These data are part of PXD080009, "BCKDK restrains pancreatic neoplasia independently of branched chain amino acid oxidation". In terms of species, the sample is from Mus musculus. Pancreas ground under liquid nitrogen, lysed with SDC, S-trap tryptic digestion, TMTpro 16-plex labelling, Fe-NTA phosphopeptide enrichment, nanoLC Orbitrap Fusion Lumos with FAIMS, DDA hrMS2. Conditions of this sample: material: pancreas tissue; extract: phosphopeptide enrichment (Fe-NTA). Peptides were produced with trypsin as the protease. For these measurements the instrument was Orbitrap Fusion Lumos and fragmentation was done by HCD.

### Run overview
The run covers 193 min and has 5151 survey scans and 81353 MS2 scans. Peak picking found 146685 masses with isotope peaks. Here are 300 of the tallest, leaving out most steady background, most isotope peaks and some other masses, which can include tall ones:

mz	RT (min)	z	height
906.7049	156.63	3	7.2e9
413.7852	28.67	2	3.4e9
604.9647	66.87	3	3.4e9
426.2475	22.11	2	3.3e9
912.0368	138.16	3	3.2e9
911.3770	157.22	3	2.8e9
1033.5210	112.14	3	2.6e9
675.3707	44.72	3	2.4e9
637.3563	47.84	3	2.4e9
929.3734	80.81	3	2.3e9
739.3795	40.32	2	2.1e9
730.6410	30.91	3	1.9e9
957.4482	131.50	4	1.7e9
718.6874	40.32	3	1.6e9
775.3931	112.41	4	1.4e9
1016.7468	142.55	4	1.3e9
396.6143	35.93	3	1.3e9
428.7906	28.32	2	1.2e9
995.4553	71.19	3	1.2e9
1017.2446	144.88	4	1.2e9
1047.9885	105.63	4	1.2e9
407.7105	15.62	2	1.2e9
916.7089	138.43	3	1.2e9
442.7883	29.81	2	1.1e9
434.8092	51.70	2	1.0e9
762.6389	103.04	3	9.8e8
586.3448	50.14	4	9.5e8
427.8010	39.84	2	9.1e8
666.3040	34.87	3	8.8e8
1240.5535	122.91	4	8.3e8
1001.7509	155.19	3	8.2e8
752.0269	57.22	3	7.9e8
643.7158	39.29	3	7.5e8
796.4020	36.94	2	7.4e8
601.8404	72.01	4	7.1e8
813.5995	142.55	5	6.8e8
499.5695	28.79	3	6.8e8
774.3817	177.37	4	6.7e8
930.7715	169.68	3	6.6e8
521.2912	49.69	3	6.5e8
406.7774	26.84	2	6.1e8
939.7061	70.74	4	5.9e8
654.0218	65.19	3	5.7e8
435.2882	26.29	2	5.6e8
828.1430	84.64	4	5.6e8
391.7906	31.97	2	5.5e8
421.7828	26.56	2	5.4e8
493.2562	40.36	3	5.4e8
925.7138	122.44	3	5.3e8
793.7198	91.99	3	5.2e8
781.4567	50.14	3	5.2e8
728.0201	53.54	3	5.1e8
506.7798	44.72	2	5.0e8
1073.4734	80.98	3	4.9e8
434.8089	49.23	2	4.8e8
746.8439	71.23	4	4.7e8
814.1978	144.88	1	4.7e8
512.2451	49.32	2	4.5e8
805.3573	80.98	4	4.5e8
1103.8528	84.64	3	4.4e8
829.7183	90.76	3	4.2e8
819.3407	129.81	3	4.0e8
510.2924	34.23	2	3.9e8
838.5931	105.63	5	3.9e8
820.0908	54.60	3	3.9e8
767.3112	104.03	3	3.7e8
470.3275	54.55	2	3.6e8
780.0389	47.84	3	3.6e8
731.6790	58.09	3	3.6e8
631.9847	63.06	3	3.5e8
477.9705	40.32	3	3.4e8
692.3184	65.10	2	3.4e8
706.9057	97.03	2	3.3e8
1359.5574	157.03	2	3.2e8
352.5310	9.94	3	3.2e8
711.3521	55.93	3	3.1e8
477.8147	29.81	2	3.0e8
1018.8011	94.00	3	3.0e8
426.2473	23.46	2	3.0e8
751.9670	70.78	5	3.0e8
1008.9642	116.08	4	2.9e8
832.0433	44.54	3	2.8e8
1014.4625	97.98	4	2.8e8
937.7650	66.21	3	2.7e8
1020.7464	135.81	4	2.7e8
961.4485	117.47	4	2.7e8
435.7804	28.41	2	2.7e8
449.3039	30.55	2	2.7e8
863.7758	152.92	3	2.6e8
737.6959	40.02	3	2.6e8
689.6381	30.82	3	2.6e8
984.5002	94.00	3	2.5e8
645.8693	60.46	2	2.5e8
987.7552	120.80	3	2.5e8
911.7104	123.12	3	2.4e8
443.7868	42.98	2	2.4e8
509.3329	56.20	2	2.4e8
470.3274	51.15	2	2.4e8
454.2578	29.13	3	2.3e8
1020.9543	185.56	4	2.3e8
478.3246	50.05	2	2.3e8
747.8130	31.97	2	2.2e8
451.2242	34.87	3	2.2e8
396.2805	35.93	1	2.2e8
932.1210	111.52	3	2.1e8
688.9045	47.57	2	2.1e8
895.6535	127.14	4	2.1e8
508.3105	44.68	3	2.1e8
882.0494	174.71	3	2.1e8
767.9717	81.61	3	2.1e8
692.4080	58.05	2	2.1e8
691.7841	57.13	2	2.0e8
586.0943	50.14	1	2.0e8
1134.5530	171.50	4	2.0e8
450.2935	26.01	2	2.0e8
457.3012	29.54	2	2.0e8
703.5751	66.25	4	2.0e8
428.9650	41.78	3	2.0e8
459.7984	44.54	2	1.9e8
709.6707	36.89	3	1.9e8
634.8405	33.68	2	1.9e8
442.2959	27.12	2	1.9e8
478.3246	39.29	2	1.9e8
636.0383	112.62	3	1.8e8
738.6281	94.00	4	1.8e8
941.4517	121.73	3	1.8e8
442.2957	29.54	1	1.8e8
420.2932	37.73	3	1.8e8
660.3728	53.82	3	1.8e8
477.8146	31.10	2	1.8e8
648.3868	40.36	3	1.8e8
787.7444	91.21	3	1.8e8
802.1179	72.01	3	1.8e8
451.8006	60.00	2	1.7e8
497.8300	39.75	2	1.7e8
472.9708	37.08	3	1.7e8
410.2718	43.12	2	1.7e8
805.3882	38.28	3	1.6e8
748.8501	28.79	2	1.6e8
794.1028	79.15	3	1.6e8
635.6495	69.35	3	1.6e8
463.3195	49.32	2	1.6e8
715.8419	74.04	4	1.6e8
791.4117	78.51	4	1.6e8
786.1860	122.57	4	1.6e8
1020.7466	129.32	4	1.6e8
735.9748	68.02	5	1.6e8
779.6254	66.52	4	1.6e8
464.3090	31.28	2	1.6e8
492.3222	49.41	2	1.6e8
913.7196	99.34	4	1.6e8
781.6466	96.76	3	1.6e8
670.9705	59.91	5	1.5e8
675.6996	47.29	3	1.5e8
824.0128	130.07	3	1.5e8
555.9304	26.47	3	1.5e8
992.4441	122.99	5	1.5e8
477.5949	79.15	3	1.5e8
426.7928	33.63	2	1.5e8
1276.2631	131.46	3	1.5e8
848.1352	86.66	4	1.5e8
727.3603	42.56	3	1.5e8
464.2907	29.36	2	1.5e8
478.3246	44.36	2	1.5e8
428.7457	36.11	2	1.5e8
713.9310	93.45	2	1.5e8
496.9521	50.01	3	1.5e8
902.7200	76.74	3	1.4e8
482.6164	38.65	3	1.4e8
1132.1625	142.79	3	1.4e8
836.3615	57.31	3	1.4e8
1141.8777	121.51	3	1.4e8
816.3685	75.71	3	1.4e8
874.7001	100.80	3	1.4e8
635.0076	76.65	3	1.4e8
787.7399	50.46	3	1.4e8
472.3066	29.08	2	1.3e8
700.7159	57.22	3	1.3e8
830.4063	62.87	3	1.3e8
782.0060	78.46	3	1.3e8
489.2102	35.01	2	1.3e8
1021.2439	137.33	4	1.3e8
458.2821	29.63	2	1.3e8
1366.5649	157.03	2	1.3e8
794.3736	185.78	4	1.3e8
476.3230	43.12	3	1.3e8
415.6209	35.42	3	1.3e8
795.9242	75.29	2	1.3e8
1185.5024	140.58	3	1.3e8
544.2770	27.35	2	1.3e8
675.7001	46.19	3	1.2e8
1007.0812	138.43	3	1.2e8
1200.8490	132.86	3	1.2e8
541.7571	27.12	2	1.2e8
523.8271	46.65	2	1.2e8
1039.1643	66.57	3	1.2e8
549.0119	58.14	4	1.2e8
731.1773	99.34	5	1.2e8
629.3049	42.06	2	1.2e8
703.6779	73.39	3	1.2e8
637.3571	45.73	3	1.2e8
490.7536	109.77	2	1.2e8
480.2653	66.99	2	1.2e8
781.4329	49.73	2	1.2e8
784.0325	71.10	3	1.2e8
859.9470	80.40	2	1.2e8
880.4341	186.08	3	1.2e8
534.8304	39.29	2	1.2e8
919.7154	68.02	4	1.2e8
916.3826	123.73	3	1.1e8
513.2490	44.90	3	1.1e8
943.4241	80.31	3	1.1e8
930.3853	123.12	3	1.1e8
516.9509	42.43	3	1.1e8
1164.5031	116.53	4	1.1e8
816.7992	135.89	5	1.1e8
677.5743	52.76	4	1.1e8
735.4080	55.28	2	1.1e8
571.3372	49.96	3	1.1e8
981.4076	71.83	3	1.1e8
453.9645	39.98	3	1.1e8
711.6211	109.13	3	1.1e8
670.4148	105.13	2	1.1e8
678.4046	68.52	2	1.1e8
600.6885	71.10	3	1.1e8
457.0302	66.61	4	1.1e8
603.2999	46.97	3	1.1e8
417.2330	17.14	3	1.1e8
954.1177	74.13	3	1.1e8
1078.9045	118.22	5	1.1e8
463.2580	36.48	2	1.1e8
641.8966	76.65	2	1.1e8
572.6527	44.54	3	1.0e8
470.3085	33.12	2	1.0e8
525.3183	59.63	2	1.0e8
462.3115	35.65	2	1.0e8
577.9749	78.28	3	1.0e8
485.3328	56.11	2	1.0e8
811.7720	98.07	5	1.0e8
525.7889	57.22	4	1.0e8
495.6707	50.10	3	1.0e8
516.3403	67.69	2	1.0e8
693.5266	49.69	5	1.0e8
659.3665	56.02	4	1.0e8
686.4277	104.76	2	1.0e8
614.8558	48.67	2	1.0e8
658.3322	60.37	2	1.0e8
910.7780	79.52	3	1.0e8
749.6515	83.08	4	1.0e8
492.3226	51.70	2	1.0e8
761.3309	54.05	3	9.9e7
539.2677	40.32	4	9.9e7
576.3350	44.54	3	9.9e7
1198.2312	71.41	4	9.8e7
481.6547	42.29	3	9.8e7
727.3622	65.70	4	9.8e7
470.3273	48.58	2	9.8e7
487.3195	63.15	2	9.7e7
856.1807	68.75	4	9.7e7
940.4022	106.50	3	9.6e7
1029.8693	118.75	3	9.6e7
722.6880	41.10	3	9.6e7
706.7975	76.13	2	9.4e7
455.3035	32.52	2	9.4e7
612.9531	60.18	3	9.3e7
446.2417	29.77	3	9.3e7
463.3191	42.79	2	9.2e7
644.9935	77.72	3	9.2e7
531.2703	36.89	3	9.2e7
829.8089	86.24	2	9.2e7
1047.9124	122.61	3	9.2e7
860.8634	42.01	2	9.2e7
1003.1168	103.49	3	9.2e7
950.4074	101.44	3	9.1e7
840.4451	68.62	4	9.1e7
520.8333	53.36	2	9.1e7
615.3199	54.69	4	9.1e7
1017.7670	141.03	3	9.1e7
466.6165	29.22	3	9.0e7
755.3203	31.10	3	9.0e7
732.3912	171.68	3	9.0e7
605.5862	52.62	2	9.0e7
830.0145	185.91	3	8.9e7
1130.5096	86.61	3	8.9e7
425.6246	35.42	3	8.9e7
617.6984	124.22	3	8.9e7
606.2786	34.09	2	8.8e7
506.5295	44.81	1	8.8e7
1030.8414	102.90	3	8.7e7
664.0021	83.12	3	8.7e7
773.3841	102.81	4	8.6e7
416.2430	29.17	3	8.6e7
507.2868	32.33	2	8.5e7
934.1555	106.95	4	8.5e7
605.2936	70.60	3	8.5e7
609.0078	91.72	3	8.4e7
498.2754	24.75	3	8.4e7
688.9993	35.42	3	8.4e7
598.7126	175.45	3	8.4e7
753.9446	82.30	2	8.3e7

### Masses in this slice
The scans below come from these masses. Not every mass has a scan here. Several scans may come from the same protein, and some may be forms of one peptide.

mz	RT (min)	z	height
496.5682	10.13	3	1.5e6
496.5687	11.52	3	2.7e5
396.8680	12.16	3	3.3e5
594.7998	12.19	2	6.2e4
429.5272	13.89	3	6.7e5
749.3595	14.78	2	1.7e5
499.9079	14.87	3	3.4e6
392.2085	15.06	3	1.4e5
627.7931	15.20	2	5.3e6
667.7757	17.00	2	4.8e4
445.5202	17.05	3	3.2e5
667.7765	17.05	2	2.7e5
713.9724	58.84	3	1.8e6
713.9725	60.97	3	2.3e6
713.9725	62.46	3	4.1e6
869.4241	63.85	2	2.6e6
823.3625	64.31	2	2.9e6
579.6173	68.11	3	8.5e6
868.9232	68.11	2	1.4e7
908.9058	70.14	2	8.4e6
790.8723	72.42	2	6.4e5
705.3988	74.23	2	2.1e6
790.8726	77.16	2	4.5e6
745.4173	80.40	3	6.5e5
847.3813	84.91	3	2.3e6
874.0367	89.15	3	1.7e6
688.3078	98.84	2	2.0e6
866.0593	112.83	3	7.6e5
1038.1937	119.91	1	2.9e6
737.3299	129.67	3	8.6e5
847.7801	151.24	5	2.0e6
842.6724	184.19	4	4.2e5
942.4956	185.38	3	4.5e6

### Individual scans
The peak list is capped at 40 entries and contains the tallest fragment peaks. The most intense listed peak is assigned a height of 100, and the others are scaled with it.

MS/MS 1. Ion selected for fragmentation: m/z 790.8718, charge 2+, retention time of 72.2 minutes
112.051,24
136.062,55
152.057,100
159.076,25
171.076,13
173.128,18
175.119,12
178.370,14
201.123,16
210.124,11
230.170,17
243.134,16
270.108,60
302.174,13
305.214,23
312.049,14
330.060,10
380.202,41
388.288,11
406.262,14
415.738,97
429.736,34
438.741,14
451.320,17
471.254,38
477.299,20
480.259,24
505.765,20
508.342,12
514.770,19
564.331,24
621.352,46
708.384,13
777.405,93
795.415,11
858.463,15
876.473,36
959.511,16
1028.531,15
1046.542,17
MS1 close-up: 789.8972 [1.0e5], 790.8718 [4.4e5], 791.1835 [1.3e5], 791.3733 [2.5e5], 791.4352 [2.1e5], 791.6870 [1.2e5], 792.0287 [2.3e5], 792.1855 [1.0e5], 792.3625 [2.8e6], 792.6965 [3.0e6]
Peak labels:
- b1, 406.262
- b2, 477.299
- b3, 564.331
- b4, 621.352
- b5, 708.384
- b6, 795.415
- y2-H2O, 159.076
- b6-H2O, 777.405
- b7-H2O, 876.473
- cleaved tag, 305.214
Leading candidate: (+304.21)-TASGSSVTS(+79.97)LEGT
Estimated probability: 0.40
Other contenders: (+304.21)-TASGSS(+79.97)VTSLEGT 0.30; (+304.21)-TASGSSVT(+79.97)SLEGT 0.20; (+304.21)-TASGSSVTSLEGT(+79.97) 0.10
The fragments leave the site open.
Protein: Protein NDRG1 (Ndrg1, Q62433)

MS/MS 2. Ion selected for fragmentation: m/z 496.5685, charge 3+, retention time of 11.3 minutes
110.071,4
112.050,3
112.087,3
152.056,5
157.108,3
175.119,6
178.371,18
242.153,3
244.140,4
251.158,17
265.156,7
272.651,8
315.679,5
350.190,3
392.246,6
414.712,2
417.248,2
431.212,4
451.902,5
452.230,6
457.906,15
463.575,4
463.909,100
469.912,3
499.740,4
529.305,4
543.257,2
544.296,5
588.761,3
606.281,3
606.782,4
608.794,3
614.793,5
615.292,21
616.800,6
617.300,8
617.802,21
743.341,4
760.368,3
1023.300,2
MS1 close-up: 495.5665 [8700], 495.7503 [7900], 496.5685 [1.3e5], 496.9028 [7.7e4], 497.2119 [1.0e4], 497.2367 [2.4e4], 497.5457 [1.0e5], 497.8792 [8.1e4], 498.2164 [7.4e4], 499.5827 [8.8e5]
Peak labels:
- y1, 175.119
- b1, 392.246
- b2, 529.305
- b2++, 265.156
- b3++, 315.679
- b6++, 452.230
- y1-H2O, 157.108
- y2-H3PO4, 244.140
- y5-H3PO4, 544.296
- y5-H3PO4++, 272.651
- y7-H3PO4, 760.368
- y8-H3PO4++, 431.212
- y9-H3PO4++, 499.740
- b4-H2O++, 350.190
- b5-H2O++, 414.712
- precursor-H3PO4+++, 463.909
- immonium H, 110.071
- immonium R-NH3, 112.087
Leading candidate: (+304.21)-SHTSEGSRS(+79.97)R
Estimated probability: 0.80
Other contenders: (+304.21)-SHTSEGS(+79.97)RSR 0.15
The fragments leave the site open.
Protein: Protein NDRG1 (Ndrg1, Q62433)

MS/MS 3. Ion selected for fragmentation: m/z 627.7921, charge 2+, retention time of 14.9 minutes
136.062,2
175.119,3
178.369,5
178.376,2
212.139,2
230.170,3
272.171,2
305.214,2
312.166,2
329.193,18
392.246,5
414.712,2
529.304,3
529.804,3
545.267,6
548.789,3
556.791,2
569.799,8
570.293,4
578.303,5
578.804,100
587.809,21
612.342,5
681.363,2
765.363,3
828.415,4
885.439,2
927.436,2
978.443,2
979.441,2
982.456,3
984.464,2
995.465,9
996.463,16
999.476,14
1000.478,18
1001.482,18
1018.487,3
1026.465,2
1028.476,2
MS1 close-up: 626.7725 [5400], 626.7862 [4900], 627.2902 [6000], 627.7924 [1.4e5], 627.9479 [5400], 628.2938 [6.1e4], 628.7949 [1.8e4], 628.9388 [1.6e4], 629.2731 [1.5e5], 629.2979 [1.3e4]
Peak labels:
- y1, 175.119
- y2, 272.171
- y3, 329.193
- y5, 545.267
- b1, 392.246
- b2, 529.304
- y3-NH3, 312.166
- y7-H3PO4, 765.363
- b3-H3PO4, 612.342
- b5-H3PO4, 828.415
- b5-H3PO4++, 414.712
- b6-H3PO4, 885.439
- precursor-H3PO4++, 578.804
- cleaved tag, 305.214
Leading candidate: (+304.21)-SHT(+79.97)SEGPR
Estimated probability: 0.98
Protein: Protein NDRG1 (Ndrg1, Q62433)

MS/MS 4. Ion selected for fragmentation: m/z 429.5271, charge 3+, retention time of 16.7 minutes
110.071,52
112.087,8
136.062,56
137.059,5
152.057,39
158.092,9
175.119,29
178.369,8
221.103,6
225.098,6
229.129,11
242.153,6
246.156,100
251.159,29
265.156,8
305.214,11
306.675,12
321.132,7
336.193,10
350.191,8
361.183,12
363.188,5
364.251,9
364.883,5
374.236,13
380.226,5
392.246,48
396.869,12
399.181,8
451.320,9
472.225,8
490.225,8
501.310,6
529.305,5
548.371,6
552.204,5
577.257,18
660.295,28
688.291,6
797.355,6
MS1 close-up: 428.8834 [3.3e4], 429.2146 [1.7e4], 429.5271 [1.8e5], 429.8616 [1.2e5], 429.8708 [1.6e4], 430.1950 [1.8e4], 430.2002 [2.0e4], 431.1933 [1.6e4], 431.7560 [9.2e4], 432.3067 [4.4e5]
Peak labels:
- y1, 175.119
- y2, 246.156
- y3, 361.183
- y4, 490.225
- y5, 577.257
- b1, 392.246
- b2, 529.305
- b2++, 265.156
- b4, 797.355
- b4++, 399.181
- y1-NH3, 158.092
- y2-NH3, 229.129
- y6-H3PO4, 660.295
- b3-H3PO4++, 306.675
- b4-H3PO4++, 350.191
- b6-H3PO4++, 472.225
- a1, 364.251
- a2, 501.310
- precursor-H3PO4+++, 396.869
- immonium H, 110.071
- immonium R-NH3, 112.087
- cleaved tag, 305.214
Leading candidate: (+304.21)-SHT(+79.97)SEDAR
Estimated probability: 0.99
Protein: Protein NDRG1 (Ndrg1, Q62433)

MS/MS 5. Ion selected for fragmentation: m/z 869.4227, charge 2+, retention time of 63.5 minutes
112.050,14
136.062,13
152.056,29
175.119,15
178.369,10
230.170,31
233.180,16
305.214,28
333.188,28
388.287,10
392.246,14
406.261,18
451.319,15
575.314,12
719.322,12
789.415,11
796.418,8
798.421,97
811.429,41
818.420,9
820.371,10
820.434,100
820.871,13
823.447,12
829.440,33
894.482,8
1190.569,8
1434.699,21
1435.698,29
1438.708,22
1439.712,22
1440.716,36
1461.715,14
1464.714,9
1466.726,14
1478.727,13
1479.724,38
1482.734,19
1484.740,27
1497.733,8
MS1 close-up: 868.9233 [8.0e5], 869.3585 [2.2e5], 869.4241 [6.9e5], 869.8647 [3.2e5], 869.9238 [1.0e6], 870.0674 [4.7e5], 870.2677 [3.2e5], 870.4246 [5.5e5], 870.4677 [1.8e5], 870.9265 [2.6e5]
Peak labels:
- y1, 175.119
- y3, 333.188
- y5, 575.314
- b1, 406.261
- b7, 894.482
- cleaved tag, 305.214
Leading candidate: (+304.21)-TASGSSVTS(+79.97)LEGTR as its M+1 isotope
Estimated probability: 0.45
Other contenders: (+304.21)-TASGSSVT(+79.97)SLEGTR as its M+1 isotope 0.10; (+304.21)-TAS(+79.97)GSSVTSLEGTR as its M+1 isotope 0.05; (+304.21)-TASGS(+79.97)SVTSLEGTR as its M+1 isotope 0.05
The fragments leave the site open.
Protein: Protein NDRG1 (Ndrg1, Q62433), if the peptide is right

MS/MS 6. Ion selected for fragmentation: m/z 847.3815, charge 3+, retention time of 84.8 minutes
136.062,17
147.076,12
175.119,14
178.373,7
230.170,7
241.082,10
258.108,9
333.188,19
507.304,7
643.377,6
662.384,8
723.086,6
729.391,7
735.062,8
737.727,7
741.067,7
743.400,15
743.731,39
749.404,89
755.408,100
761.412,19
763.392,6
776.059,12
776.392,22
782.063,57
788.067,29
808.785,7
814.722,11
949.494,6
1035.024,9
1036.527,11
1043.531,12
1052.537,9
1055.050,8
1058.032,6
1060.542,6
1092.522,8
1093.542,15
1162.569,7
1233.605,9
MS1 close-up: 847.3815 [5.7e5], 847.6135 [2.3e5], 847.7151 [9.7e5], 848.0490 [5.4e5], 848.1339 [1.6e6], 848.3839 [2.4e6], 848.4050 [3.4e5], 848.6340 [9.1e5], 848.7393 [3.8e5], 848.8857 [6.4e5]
Peak labels:
- y1, 175.119
- y3, 333.188
- y7, 763.392
- y9, 949.494
- y10, 1036.527
- y11, 1093.542
- y12-H3PO4, 1162.569
- y13-H3PO4, 1233.605
- precursor-H3PO4+++, 814.722
Leading candidate: (+304.21)-LMRS(+79.97)RT(+79.97)AS(+79.97)GSSVTSLEGTR
Estimated probability: 0.80
Protein: Protein NDRG1 (Ndrg1, Q62433), if the peptide is right

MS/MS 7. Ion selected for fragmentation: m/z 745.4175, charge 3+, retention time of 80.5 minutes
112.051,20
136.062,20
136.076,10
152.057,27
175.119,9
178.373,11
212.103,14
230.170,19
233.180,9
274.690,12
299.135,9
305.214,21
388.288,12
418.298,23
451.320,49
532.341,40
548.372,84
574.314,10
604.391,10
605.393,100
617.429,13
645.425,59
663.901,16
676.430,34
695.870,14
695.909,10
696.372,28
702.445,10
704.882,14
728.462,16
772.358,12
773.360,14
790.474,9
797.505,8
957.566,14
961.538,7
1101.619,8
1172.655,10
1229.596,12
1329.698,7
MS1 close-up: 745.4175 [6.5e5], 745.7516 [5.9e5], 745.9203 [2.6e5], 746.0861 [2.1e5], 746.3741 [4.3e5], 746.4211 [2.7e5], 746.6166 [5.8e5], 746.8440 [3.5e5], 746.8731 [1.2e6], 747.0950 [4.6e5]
Peak labels:
- y1, 451.320
- y2, 548.372
- y2++, 274.690
- y3, 605.393
- y4, 676.430
- y5, 790.474
- y7, 961.538
- b1, 418.298
- b2, 532.341
- b3, 645.425
- b6, 957.566
- b8, 1101.619
- b9, 1172.655
- b4-H2O, 728.462
- a3, 617.429
- internal PN, 212.103
- internal PNS, 299.135
- cleaved tag, 305.214
Leading candidate: (+304.21)-LNITPNSGATGNNAGPK(+304.21)
Estimated probability: 0.99
Protein: Protein NDRG1 (Ndrg1, Q62433)

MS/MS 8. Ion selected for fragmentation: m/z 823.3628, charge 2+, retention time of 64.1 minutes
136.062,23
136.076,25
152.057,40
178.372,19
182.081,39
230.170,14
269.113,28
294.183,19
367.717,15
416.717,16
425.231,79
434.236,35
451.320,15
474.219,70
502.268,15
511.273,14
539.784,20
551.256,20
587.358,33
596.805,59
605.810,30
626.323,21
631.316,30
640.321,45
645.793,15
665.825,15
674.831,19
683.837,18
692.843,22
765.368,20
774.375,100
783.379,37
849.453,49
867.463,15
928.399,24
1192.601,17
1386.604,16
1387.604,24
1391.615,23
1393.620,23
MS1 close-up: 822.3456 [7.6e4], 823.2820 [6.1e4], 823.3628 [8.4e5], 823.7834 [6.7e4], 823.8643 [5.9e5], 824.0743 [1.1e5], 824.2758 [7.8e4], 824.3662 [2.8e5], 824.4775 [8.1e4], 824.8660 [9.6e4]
Peak labels:
- y1, 182.081
- y2, 269.113
- b9++, 645.793
- b3-H3PO4, 587.358
- b5-H3PO4, 849.453
- b7-H3PO4++, 511.273
- b7-H2O++, 551.256
- b8-H3PO4++, 539.784
- b9-H3PO4, 1192.601
- b9-H3PO4++, 596.805
- b10-H3PO4++, 640.321
- b11-H3PO4++, 683.837
- precursor-H3PO4++, 774.375
- immonium Y, 136.076
Leading candidate: (+304.21)-RGS(+79.97)FDATGNSSY
Estimated probability: 0.80
Protein: Desmoplakin (Dsp, E9Q557), if the peptide is right

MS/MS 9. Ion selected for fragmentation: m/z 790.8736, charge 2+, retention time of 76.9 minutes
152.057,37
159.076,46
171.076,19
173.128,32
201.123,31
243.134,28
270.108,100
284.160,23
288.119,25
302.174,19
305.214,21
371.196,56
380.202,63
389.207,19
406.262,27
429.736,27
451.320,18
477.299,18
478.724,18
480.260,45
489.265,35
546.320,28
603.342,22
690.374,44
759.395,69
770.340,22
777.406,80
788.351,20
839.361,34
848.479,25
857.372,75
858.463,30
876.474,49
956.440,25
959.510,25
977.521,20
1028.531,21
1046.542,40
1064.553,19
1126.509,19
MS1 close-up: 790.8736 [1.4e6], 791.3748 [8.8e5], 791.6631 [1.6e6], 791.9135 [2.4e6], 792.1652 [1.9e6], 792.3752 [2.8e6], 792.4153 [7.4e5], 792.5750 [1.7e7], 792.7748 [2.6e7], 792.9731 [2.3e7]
Peak labels:
- b1, 406.262
- b2, 477.299
- b5, 788.351
- y2-H2O, 159.076
- y3-H2O, 288.119
- b3-H3PO4, 546.320
- b4-H3PO4, 603.342
- b5-H3PO4, 690.374
- b5-H2O, 770.340
- b6-H3PO4, 777.406
- b6-H2O, 857.372
- b7-H3PO4, 876.474
- b7-H2O, 956.440
- b8-H3PO4, 977.521
- b9-H3PO4, 1064.553
- internal TSL-H2O, 284.160
- internal TSL, 302.174
- cleaved tag, 305.214
Leading candidate: (+304.21)-TAS(+79.97)GSSVTSLEGT
Estimated probability: 0.99
Protein: Protein NDRG1 (Ndrg1, Q62433)

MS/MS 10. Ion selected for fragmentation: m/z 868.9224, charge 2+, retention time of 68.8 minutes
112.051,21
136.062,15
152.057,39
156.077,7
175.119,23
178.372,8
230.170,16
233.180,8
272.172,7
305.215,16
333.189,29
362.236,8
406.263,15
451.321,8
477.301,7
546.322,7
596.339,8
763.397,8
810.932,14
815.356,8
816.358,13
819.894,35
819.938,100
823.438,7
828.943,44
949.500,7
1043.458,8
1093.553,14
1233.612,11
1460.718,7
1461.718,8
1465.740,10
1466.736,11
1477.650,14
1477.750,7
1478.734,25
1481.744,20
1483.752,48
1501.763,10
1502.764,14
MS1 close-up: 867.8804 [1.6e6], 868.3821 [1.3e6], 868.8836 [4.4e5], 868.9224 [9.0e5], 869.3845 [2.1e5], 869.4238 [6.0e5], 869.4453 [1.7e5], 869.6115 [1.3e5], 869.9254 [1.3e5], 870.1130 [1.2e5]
Peak labels:
- y1, 175.119
- y3, 333.189
- y7, 763.397
- y9, 949.500
- y11, 1093.553
- b1, 406.263
- b2, 477.301
- y13-H3PO4, 1233.612
- b3-H3PO4, 546.322
- precursor-H3PO4++, 819.938
- cleaved tag, 305.215
Leading candidate: (+304.21)-TAS(+79.97)GSSVTSLEGTR
Estimated probability: 0.98
Protein: Protein NDRG1 (Ndrg1, Q62433)

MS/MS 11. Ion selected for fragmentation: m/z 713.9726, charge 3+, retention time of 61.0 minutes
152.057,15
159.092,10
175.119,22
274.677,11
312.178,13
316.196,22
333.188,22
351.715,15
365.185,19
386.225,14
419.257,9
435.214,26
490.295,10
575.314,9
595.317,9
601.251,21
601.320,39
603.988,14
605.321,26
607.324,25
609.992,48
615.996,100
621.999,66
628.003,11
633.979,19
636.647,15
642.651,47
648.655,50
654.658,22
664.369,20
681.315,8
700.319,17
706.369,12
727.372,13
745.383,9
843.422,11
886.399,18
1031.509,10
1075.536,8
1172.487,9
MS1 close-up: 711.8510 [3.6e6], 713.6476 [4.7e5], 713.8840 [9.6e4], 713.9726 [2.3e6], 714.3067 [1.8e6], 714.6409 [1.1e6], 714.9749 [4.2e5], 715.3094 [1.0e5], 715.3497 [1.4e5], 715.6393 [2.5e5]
Peak labels:
- y1, 175.119
- y3, 333.188
- y5, 575.314
- b2++, 274.677
- b3++, 365.185
- y7-H3PO4, 745.383
- y11-H3PO4, 1075.536
- b3-H3PO4++, 316.196
- b4-H3PO4++, 351.715
- b5-H3PO4++, 435.214
- precursor-H3PO4+++, 681.315
Leading candidate: (+304.21)-SRT(+79.97)AS(+79.97)GSSVTS(+79.97)LEGTR
Estimated probability: 0.55
Other contenders: (+304.21)-SRT(+79.97)AS(+79.97)GSSVT(+79.97)SLEGTR 0.15; (+304.21)-S(+79.97)RTAS(+79.97)GSSVTS(+79.97)LEGTR 0.05; (+304.21)-SRT(+79.97)AS(+79.97)GSS(+79.97)VTSLEGTR 0.05
The fragments leave the site open.
Protein: Protein NDRG1 (Ndrg1, Q62433)

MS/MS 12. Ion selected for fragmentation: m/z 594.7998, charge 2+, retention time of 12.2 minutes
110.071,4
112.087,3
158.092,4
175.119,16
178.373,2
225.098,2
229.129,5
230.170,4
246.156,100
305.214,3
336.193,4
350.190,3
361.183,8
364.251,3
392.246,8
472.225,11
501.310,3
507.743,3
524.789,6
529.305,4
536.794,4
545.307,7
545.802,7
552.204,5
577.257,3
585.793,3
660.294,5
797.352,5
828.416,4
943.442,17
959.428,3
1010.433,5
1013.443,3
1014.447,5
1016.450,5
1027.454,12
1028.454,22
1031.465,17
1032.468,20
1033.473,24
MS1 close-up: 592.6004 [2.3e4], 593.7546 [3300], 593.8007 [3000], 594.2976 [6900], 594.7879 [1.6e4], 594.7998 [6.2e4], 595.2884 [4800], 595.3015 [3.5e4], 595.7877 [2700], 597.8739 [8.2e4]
Against scan 4, this peptide measures about 97.97 Da lighter. Shared peaks include that scan's b1, b2, y1, y2, y3 and y5. Moved by the same mass, divided by the ion's charge: that scan's b4++ to 350.190.
Peak labels:
- y1, 175.119
- y2, 246.156
- y3, 361.183
- y5, 577.257
- y6, 660.294
- y7, 797.352
- b1, 392.246
- b2, 529.305
- b4++, 350.190
- b5, 828.416
- b6, 943.442
- b6++, 472.225
- b7++, 507.743
- y1-NH3, 158.092
- y2-NH3, 229.129
- a1, 364.251
- a2, 501.310
- precursor-H2O++, 585.793
- immonium H, 110.071
- immonium R-NH3, 112.087
- cleaved tag, 305.214
Leading candidate: (+304.21)-SHT(-18.01)SEDAR
Estimated probability: 0.85
Other contenders: (+304.21)-SHTS(-18.01)EDAR 0.05
The fragments leave the site open.
Protein: Protein NDRG1 (Ndrg1, Q62433)

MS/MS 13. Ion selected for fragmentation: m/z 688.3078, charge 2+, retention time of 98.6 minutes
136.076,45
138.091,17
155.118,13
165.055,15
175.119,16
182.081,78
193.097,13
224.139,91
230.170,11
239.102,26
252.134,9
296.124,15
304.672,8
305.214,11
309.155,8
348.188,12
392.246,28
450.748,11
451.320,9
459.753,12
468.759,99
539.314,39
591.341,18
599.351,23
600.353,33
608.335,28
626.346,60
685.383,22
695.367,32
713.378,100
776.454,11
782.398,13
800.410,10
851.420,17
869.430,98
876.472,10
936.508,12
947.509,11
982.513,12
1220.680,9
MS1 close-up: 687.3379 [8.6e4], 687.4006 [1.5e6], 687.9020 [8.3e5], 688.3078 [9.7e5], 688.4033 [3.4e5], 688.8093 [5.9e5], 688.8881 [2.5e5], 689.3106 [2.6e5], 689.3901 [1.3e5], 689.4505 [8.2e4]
Peak labels:
- y1, 182.081
- y2, 239.102
- y3, 296.124
- b1, 392.246
- b2, 539.314
- b3, 626.346
- b4, 713.378
- b5, 800.410
- b3-H2O, 608.335
- b4-H2O, 695.367
- b5-H2O, 782.398
- b6-H3PO4, 869.430
- b7-H3PO4, 982.513
- a4, 685.383
- immonium Y, 136.076
- cleaved tag, 305.214
Leading candidate: (+304.21)-SFSSSS(+79.97)IGGY
Estimated probability: 0.95
Protein: Desmoplakin (Dsp, E9Q557)

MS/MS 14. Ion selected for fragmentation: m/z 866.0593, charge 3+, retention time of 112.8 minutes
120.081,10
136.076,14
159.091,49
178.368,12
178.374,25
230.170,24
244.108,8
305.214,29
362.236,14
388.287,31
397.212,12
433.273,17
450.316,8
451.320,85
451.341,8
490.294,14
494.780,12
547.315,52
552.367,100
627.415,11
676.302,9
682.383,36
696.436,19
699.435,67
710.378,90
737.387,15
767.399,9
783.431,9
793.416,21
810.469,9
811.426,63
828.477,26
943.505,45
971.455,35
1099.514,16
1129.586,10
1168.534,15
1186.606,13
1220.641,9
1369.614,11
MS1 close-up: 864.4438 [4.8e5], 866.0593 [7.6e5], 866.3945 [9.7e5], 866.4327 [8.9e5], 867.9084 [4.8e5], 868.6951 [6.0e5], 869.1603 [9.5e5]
Peak labels:
- y1, 451.320
- y2, 552.367
- y3, 699.435
- y4, 828.477
- y5, 943.505
- y6, 1129.586
- y7, 1186.606
- b1, 362.236
- b2, 433.273
- b3, 490.294
- b4, 547.315
- b5, 710.378
- b6, 811.426
- b7, 971.455
- b8, 1099.514
- y4-H2O, 810.469
- b6-H2O, 793.416
- b9-H3PO4, 1168.534
- b12-H3PO4, 1369.614
- a5, 682.383
- a6, 783.431
- internal GW, 244.108
- immonium F, 120.081
- immonium Y, 136.076
- immonium W, 159.091
- cleaved tag, 305.214
Leading candidate: (+304.21)-GAGGYTC(+57.02)QS(+79.97)GSGWDEFTK(+304.21)
Estimated probability: 0.50
Other contenders: (+304.21)-GAGGYTC(+57.02)QSGS(+79.97)GWDEFTK(+304.21) 0.50
The fragments leave the site open.
Protein: Desmoplakin (Dsp, E9Q557)

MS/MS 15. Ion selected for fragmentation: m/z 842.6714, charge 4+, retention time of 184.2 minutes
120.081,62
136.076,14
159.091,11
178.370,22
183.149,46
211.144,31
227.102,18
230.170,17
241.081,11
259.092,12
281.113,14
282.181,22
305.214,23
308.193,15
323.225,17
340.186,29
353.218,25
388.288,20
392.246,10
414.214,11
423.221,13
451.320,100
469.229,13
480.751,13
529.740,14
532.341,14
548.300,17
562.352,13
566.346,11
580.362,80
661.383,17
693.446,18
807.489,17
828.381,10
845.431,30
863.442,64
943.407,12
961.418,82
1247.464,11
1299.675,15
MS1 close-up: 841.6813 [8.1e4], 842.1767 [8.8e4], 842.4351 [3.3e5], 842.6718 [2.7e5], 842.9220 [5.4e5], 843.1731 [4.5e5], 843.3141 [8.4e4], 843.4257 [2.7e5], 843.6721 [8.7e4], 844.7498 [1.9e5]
Peak labels:
- y1, 451.320
- y2, 580.362
- y3, 693.446
- y4, 807.489
- y8, 1299.675
- b1, 392.246
- b6, 961.418
- y2-H2O, 562.352
- b3-H3PO4, 548.300
- b4-H3PO4, 661.383
- b5-H2O, 828.381
- b6-H3PO4, 863.442
- b6-H2O, 943.407
- internal PL-CO, 183.149
- internal PL, 211.144
- internal EE-H2O, 241.081
- internal EE, 259.092
- internal PIA, 282.181
- internal PLE, 340.186
- internal PIAA, 353.218
- internal PLEE, 469.229
- immonium F, 120.081
- cleaved tag, 305.214
Leading candidate: (+304.21)-SS(+79.97)SLSDPLEESSPIAAIFDTENLEK(+304.21)
Estimated probability: 0.45
Other contenders: (+304.21)-SSS(+79.97)LSDPLEESSPIAAIFDTENLEK(+304.21) 0.45
The fragments leave the site open.
Protein: Desmoplakin (Dsp, E9Q557)

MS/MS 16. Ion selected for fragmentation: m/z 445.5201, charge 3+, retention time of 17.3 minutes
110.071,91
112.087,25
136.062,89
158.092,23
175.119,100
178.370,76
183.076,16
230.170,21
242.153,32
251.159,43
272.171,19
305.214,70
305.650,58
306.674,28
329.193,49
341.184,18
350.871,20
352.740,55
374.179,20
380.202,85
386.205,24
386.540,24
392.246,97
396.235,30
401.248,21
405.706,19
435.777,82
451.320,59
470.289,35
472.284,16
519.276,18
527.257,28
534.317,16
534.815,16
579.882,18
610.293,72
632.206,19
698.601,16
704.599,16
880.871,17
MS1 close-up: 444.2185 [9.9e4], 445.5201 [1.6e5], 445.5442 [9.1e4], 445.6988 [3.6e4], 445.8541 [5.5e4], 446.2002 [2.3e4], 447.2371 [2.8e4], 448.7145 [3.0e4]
Against scan 3, the neutral mass is about 79.97 Da heavier. The peaks in common include scan 3's b1, y1, y2 and y3.
Peak labels:
- y1, 175.119
- y2, 272.171
- y3, 329.193
- b1, 392.246
- y1-NH3, 158.092
- y5-H3PO4, 527.257
- b3-H3PO4++, 306.674
- immonium H, 110.071
- immonium R-NH3, 112.087
- cleaved tag, 305.214
Leading candidate: (+304.21)-SHT(+79.97)S(+79.97)EGPR
Estimated probability: 0.95
Protein: Protein NDRG1 (Ndrg1, Q62433)

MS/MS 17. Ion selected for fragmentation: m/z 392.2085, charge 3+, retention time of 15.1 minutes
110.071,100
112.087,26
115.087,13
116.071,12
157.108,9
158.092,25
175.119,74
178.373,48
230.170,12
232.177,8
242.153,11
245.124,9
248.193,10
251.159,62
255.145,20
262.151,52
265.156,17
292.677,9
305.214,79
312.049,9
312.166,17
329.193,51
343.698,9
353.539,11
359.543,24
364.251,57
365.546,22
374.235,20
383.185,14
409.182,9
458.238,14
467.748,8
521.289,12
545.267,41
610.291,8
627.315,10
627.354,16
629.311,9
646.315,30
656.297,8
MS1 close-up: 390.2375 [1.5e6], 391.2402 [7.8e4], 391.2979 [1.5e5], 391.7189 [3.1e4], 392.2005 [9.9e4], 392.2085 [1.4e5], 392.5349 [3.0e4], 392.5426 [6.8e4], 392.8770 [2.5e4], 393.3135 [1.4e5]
Against scan 3, the neutral mass is about 79.97 Da lighter. Recurring here: scan 3's y1, y3 and y5.
Peak labels:
- y1, 175.119
- y3, 329.193
- y4, 458.238
- y5, 545.267
- y6, 646.315
- b2++, 265.156
- y1-H2O, 157.108
- y1-NH3, 158.092
- y2-NH3, 255.145
- y3-NH3, 312.166
- y7-H2O++, 383.185
- a1, 364.251
- immonium H, 110.071
- immonium R-NH3, 112.087
- cleaved tag, 305.214
Leading candidate: (+304.21)-SHTSEGPR
Estimated probability: 0.99
Protein: Protein NDRG1 (Ndrg1, Q62433)

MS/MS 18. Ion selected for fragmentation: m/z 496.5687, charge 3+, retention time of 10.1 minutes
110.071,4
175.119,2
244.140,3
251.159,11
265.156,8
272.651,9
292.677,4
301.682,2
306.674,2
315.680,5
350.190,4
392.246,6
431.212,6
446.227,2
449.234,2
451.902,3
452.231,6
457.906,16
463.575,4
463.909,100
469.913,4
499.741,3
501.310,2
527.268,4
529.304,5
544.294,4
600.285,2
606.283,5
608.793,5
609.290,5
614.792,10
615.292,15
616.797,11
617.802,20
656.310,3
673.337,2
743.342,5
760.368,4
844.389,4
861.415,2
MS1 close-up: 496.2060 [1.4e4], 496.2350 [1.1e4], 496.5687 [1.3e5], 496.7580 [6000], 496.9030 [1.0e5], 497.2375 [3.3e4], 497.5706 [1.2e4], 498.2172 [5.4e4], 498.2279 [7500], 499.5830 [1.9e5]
Peak labels:
- y1, 175.119
- b1, 392.246
- b2, 529.304
- b2++, 265.156
- b3++, 315.680
- b6++, 452.231
- y2-H3PO4, 244.140
- y5-H3PO4, 544.294
- y5-H3PO4++, 272.651
- y6-H3PO4, 673.337
- y7-H3PO4, 760.368
- y8-H3PO4, 861.415
- y8-H3PO4++, 431.212
- y9-H3PO4++, 499.741
- b3-H2O++, 306.674
- b4-H2O++, 350.190
- a2, 501.310
- precursor-H3PO4+++, 463.909
- immonium H, 110.071
Leading candidate: (+304.21)-SHTSEGSRS(+79.97)R
Estimated probability: 0.80
Other contenders: (+304.21)-SHTSEGS(+79.97)RSR 0.20
The fragments leave the site open.
Protein: Protein NDRG1 (Ndrg1, Q62433)

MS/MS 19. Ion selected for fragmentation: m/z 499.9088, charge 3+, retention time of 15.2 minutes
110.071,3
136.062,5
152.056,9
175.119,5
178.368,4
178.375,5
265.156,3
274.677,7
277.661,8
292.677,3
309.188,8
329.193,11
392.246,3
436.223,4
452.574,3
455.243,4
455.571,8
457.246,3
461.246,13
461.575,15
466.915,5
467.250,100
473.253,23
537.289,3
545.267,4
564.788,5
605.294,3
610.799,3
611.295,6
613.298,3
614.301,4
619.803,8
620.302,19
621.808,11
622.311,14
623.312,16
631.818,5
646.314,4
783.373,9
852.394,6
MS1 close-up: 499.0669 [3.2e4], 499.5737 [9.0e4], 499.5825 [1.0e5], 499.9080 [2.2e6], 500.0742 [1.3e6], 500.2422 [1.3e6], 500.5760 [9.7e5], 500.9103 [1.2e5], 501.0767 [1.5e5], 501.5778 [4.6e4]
Compared with scan 16, the neutral mass is about 163.17 Da heavier. Recurring here: that scan's b1, y1 and y3.
Peak labels:
- y1, 175.119
- y3, 329.193
- y5, 545.267
- y6, 646.314
- y7, 783.373
- b1, 392.246
- b2++, 274.677
- b3-H3PO4++, 309.188
- b8-H3PO4++, 564.788
- precursor-H3PO4+++, 467.250
- immonium H, 110.071
Leading candidate: (+304.21)-SRS(+79.97)HTSEGPR
Estimated probability: 0.95
Protein: Protein NDRG1 (Ndrg1, Q62433)

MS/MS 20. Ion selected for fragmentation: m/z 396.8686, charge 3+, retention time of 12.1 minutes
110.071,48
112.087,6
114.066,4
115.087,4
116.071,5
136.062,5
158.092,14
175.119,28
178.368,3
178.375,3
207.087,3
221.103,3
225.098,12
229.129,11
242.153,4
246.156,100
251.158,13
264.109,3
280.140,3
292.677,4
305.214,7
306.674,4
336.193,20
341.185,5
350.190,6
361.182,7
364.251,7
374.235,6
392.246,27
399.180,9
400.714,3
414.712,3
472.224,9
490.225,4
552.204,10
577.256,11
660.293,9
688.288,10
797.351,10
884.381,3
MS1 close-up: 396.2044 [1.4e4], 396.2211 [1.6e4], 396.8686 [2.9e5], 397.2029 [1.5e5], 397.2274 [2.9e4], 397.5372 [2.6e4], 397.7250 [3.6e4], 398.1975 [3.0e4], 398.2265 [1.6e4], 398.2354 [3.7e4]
The same neutral mass as scan 12, in a different charge state and at about the same time. Shared peaks include that scan's b4++, b6++, y1, y2, y3, y5, y6 and y7.
Peak labels:
- y1, 175.119
- y2, 246.156
- y3, 361.182
- y4, 490.225
- y5, 577.256
- y6, 660.293
- y7, 797.351
- y7++, 399.180
- b1, 392.246
- b3++, 306.674
- b4++, 350.190
- b5++, 414.712
- b6++, 472.224
- y1-NH3, 158.092
- y2-NH3, 229.129
- b4-H2O++, 341.185
- a1, 364.251
- internal HT(-18.01), 221.103
- immonium H, 110.071
- immonium R-NH3, 112.087
- cleaved tag, 305.214
Leading candidate: (+304.21)-SHT(-18.01)SEDAR
Estimated probability: 0.90
Protein: Protein NDRG1 (Ndrg1, Q62433)

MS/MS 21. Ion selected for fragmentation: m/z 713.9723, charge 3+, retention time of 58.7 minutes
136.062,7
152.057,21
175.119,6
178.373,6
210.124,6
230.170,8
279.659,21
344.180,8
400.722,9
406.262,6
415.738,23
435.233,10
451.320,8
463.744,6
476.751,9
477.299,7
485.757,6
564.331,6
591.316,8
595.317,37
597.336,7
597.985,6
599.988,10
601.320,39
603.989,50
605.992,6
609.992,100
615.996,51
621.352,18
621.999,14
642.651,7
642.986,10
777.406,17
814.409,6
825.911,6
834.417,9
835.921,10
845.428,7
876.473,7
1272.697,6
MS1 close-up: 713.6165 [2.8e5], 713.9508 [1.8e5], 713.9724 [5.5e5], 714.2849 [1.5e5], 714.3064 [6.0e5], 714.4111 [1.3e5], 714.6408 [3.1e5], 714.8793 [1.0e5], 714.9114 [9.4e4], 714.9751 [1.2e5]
Peak labels:
- y1, 175.119
- b1, 406.262
- b2, 477.299
- b3, 564.331
- b4, 621.352
- y5-H3PO4++, 279.659
- y6-H3PO4++, 344.180
- y7-H3PO4++, 400.722
- b6-H3PO4, 777.406
- b7-H3PO4, 876.473
Leading candidate: (+304.21)-TASGSS(+79.97)VTS(+79.97)LEGTRS(+79.97)R
Estimated probability: 0.20
Other contenders: (+304.21)-TASGS(+79.97)SVTS(+79.97)LEGTRS(+79.97)R 0.20; (+304.21)-TASGSS(+79.97)VTS(+79.97)LEGT(+79.97)RSR 0.15; (+304.21)-TASGS(+79.97)SVTS(+79.97)LEGT(+79.97)RSR 0.15
The fragments leave the site open.
Protein: Protein NDRG1 (Ndrg1, Q62433), if the peptide is right

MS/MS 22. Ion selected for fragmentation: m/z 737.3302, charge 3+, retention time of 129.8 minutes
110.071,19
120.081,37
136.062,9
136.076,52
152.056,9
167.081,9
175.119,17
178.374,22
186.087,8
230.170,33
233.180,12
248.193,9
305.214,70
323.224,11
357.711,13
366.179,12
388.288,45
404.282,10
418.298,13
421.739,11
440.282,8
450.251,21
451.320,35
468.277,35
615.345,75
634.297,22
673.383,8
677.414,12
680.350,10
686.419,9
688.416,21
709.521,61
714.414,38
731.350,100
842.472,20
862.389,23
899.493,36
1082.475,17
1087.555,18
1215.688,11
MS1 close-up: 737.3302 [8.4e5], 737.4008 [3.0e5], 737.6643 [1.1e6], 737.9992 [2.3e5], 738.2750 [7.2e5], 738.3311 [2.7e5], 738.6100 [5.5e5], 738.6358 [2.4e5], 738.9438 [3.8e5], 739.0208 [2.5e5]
Peak labels:
- y1, 175.119
- b1, 468.277
- b2, 615.345
- b3, 714.414
- b4, 842.472
- b5, 899.493
- b7, 1087.555
- y6-H3PO4, 634.297
- y7-H3PO4, 731.350
- y7-H3PO4++, 366.179
- y8-H3PO4, 862.389
- y10-H3PO4, 1082.475
- a1, 440.282
- a3, 686.419
- internal QG, 186.087
- immonium F, 120.081
- immonium Y, 136.076
- cleaved tag, 305.214
Leading candidate: (+304.21)-YFVQGMGYMPSAS(+79.97)MTR
Estimated probability: 0.40
Other contenders: (+304.21)-YFVQGMGYMPS(+79.97)ASMTR 0.40; (+304.21)-YFVQGMGYMPSASMT(+79.97)R 0.15
The fragments leave the site open.
Protein: Protein NDRG1 (Ndrg1, Q62433)

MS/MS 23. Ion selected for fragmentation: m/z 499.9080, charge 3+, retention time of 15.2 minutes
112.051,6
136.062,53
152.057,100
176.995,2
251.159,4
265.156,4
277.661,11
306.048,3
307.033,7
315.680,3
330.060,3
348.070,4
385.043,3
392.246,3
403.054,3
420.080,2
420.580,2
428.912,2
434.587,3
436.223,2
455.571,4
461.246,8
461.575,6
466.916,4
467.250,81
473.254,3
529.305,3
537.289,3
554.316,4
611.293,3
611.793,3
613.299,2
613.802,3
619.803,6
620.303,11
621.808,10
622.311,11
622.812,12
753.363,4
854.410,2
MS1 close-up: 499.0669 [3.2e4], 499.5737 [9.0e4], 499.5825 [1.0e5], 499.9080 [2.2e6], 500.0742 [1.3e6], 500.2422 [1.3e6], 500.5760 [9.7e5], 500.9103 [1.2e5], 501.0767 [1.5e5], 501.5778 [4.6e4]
Peak labels:
- b1, 392.246
- b2, 529.305
- b2++, 265.156
- b3++, 315.680
- y5-H3PO4, 554.316
- y5-H3PO4++, 277.661
- y8-H3PO4++, 436.223
- precursor-H3PO4+++, 467.250
Leading candidate: (+304.21)-SHTSEGPRS(+79.97)R
Estimated probability: 0.90
Protein: Protein NDRG1 (Ndrg1, Q62433)

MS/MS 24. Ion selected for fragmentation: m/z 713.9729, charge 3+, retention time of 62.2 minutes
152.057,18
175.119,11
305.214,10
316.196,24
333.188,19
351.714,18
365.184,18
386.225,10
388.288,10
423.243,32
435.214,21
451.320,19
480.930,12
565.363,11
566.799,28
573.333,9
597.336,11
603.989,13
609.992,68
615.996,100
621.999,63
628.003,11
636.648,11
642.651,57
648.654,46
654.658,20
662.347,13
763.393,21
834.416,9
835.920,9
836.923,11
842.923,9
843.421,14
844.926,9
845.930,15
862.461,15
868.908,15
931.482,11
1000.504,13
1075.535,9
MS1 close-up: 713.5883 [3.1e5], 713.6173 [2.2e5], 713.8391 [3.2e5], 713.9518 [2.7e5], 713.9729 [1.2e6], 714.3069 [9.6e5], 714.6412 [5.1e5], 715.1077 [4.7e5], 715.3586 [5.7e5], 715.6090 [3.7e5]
Peak labels:
- y1, 175.119
- y3, 333.188
- y6, 662.347
- y7, 763.393
- y8, 862.461
- b3++, 365.184
- y9-H3PO4, 931.482
- y11-H3PO4, 1075.535
- b3-H3PO4++, 316.196
- b4-H3PO4++, 351.714
- b5-H3PO4++, 435.214
- cleaved tag, 305.214
Leading candidate: (+304.21)-S(+79.97)RTAS(+79.97)GSS(+79.97)VTSLEGTR
Estimated probability: 0.45
Other contenders: (+304.21)-SRT(+79.97)AS(+79.97)GSS(+79.97)VTSLEGTR 0.40; (+304.21)-SRT(+79.97)AS(+79.97)GS(+79.97)SVTSLEGTR 0.05; (+304.21)-S(+79.97)RTAS(+79.97)GS(+79.97)SVTSLEGTR 0.05
The fragments leave the site open.
Protein: Protein NDRG1 (Ndrg1, Q62433)

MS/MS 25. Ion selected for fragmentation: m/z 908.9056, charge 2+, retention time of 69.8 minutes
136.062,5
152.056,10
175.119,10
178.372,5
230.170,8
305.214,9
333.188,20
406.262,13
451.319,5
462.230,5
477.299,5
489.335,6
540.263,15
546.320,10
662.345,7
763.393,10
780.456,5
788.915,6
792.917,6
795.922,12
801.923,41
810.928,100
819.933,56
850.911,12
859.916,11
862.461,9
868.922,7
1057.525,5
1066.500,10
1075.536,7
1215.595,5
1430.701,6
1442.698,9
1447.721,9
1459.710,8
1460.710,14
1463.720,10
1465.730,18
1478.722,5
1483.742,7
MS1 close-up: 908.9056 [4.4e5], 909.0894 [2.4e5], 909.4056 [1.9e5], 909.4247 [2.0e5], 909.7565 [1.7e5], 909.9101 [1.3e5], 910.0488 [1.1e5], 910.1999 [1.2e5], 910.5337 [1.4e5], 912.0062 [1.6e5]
Against scan 10, the neutral mass is about 79.97 Da heavier. The peaks in common include scan 10's b1, b2, y1, y3 and y7.
Peak labels:
- y1, 175.119
- y3, 333.188
- y4, 462.230
- y6, 662.345
- y7, 763.393
- y8, 862.461
- b1, 406.262
- b2, 477.299
- y11-H3PO4, 1075.536
- b3-H3PO4, 546.320
- precursor-H3PO4++, 859.916
- cleaved tag, 305.214
Leading candidate: (+304.21)-TAS(+79.97)GSS(+79.97)VTSLEGTR
Estimated probability: 0.50
Other contenders: (+304.21)-TAS(+79.97)GS(+79.97)SVTSLEGTR 0.45
The fragments leave the site open.
Protein: Protein NDRG1 (Ndrg1, Q62433)

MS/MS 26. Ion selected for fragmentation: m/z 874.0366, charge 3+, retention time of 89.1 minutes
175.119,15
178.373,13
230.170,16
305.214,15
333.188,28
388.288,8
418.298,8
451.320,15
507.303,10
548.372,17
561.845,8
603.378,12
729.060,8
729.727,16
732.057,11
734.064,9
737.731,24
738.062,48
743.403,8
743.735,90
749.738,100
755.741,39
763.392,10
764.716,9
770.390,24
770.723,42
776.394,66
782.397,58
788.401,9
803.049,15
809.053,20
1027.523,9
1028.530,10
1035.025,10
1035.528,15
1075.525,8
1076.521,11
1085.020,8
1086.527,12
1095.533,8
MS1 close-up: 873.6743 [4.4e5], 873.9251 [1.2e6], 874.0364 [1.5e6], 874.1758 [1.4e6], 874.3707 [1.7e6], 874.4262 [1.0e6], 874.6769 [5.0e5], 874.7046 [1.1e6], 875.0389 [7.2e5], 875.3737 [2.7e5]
Peak labels:
- y1, 175.119
- y3, 333.188
- y7, 763.392
- b1, 418.298
- b5, 1028.530
- cleaved tag, 305.214
Leading candidate: (+304.21)-LMRS(+79.97)RT(+79.97)AS(+79.97)GS(+79.97)SVTSLEGTR
Estimated probability: 0.20
Other contenders: (+304.21)-LMRS(+79.97)RT(+79.97)AS(+79.97)GSS(+79.97)VTSLEGTR 0.20; (+304.21)-LMRS(+79.97)RTAS(+79.97)GS(+79.97)S(+79.97)VTSLEGTR 0.10; (+304.21)-LMRS(+79.97)RT(+79.97)ASGS(+79.97)S(+79.97)VTSLEGTR 0.05
The fragments leave the site open.
Protein: Protein NDRG1 (Ndrg1, Q62433), if the peptide is right

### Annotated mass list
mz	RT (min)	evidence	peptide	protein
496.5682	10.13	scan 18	(+304.21)-SHTSEGSRS(+79.97)R (site uncertain)	Ndrg1
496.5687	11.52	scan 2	(+304.21)-SHTSEGSRS(+79.97)R (site uncertain)	Ndrg1
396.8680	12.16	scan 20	(+304.21)-SHT(-18.01)SEDAR	Ndrg1
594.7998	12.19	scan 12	(+304.21)-SHT(-18.01)SEDAR (site uncertain)	Ndrg1
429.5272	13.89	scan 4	(+304.21)-SHT(+79.97)SEDAR	Ndrg1
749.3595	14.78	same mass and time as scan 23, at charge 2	(+304.21)-SHTSEGPRS(+79.97)R	Ndrg1
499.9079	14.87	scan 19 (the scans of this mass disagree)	(+304.21)-SRS(+79.97)HTSEGPR	Ndrg1
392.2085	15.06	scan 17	(+304.21)-SHTSEGPR	Ndrg1
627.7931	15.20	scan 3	(+304.21)-SHT(+79.97)SEGPR	Ndrg1
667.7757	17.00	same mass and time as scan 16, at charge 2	(+304.21)-SHT(+79.97)S(+79.97)EGPR	Ndrg1
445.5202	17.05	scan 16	(+304.21)-SHT(+79.97)S(+79.97)EGPR	Ndrg1
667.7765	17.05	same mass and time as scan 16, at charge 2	(+304.21)-SHT(+79.97)S(+79.97)EGPR	Ndrg1
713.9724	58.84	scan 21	(+304.21)-TASGSS(+79.97)VTS(+79.97)LEGTRS(+79.97)R (only a guess)	Ndrg1, if the peptide is right
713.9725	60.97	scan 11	(+304.21)-SRT(+79.97)AS(+79.97)GSSVTS(+79.97)LEGTR (site uncertain)	Ndrg1
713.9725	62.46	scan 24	(+304.21)-S(+79.97)RTAS(+79.97)GSS(+79.97)VTSLEGTR (site uncertain)	Ndrg1
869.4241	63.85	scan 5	(+304.21)-TASGSSVTS(+79.97)LEGTR as its M+1 isotope (only a guess)	Ndrg1, if the peptide is right
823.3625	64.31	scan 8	(+304.21)-RGS(+79.97)FDATGNSSY (uncertain)	Dsp, if the peptide is right
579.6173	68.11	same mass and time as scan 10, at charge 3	(+304.21)-TAS(+79.97)GSSVTSLEGTR	Ndrg1
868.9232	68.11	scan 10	(+304.21)-TAS(+79.97)GSSVTSLEGTR	Ndrg1
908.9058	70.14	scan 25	(+304.21)-TAS(+79.97)GSS(+79.97)VTSLEGTR (site uncertain)	Ndrg1
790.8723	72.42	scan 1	(+304.21)-TASGSSVTS(+79.97)LEGT (site uncertain)	Ndrg1
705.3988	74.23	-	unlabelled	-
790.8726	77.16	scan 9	(+304.21)-TAS(+79.97)GSSVTSLEGT	Ndrg1
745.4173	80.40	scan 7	(+304.21)-LNITPNSGATGNNAGPK(+304.21)	Ndrg1
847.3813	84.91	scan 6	(+304.21)-LMRS(+79.97)RT(+79.97)AS(+79.97)GSSVTSLEGTR (uncertain)	Ndrg1, if the peptide is right
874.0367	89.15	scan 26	(+304.21)-LMRS(+79.97)RT(+79.97)AS(+79.97)GS(+79.97)SVTSLEGTR (only a guess)	Ndrg1, if the peptide is right
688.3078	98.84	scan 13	(+304.21)-SFSSSS(+79.97)IGGY	Dsp
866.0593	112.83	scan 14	(+304.21)-GAGGYTC(+57.02)QS(+79.97)GSGWDEFTK(+304.21) (site uncertain)	Dsp
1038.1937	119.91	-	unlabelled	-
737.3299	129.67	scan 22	(+304.21)-YFVQGMGYMPSAS(+79.97)MTR (site uncertain)	Ndrg1
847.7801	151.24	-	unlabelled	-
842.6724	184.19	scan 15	(+304.21)-SS(+79.97)SLSDPLEESSPIAAIFDTENLEK(+304.21) (site uncertain)	Dsp
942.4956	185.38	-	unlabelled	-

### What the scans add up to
- Scans 1, 2, 3, 4, 7, 9, 10, 11, 12, 16, 17, 18, 19, 20, 22, 23, 24 and 25: 10 peptides of Protein NDRG1 (Ndrg1, Q62433). These scans cover residues 307-322 and 326-388 of its 394 residues. Scans 5, 6, 21 and 26 may belong here too.
- Scans 13, 14 and 15: 3 peptides of Desmoplakin (Dsp, E9Q557). These scans cover residues 180-197, 2618-2642 and 2874-2883 of its 2883 residues. Scan 8 may belong here too.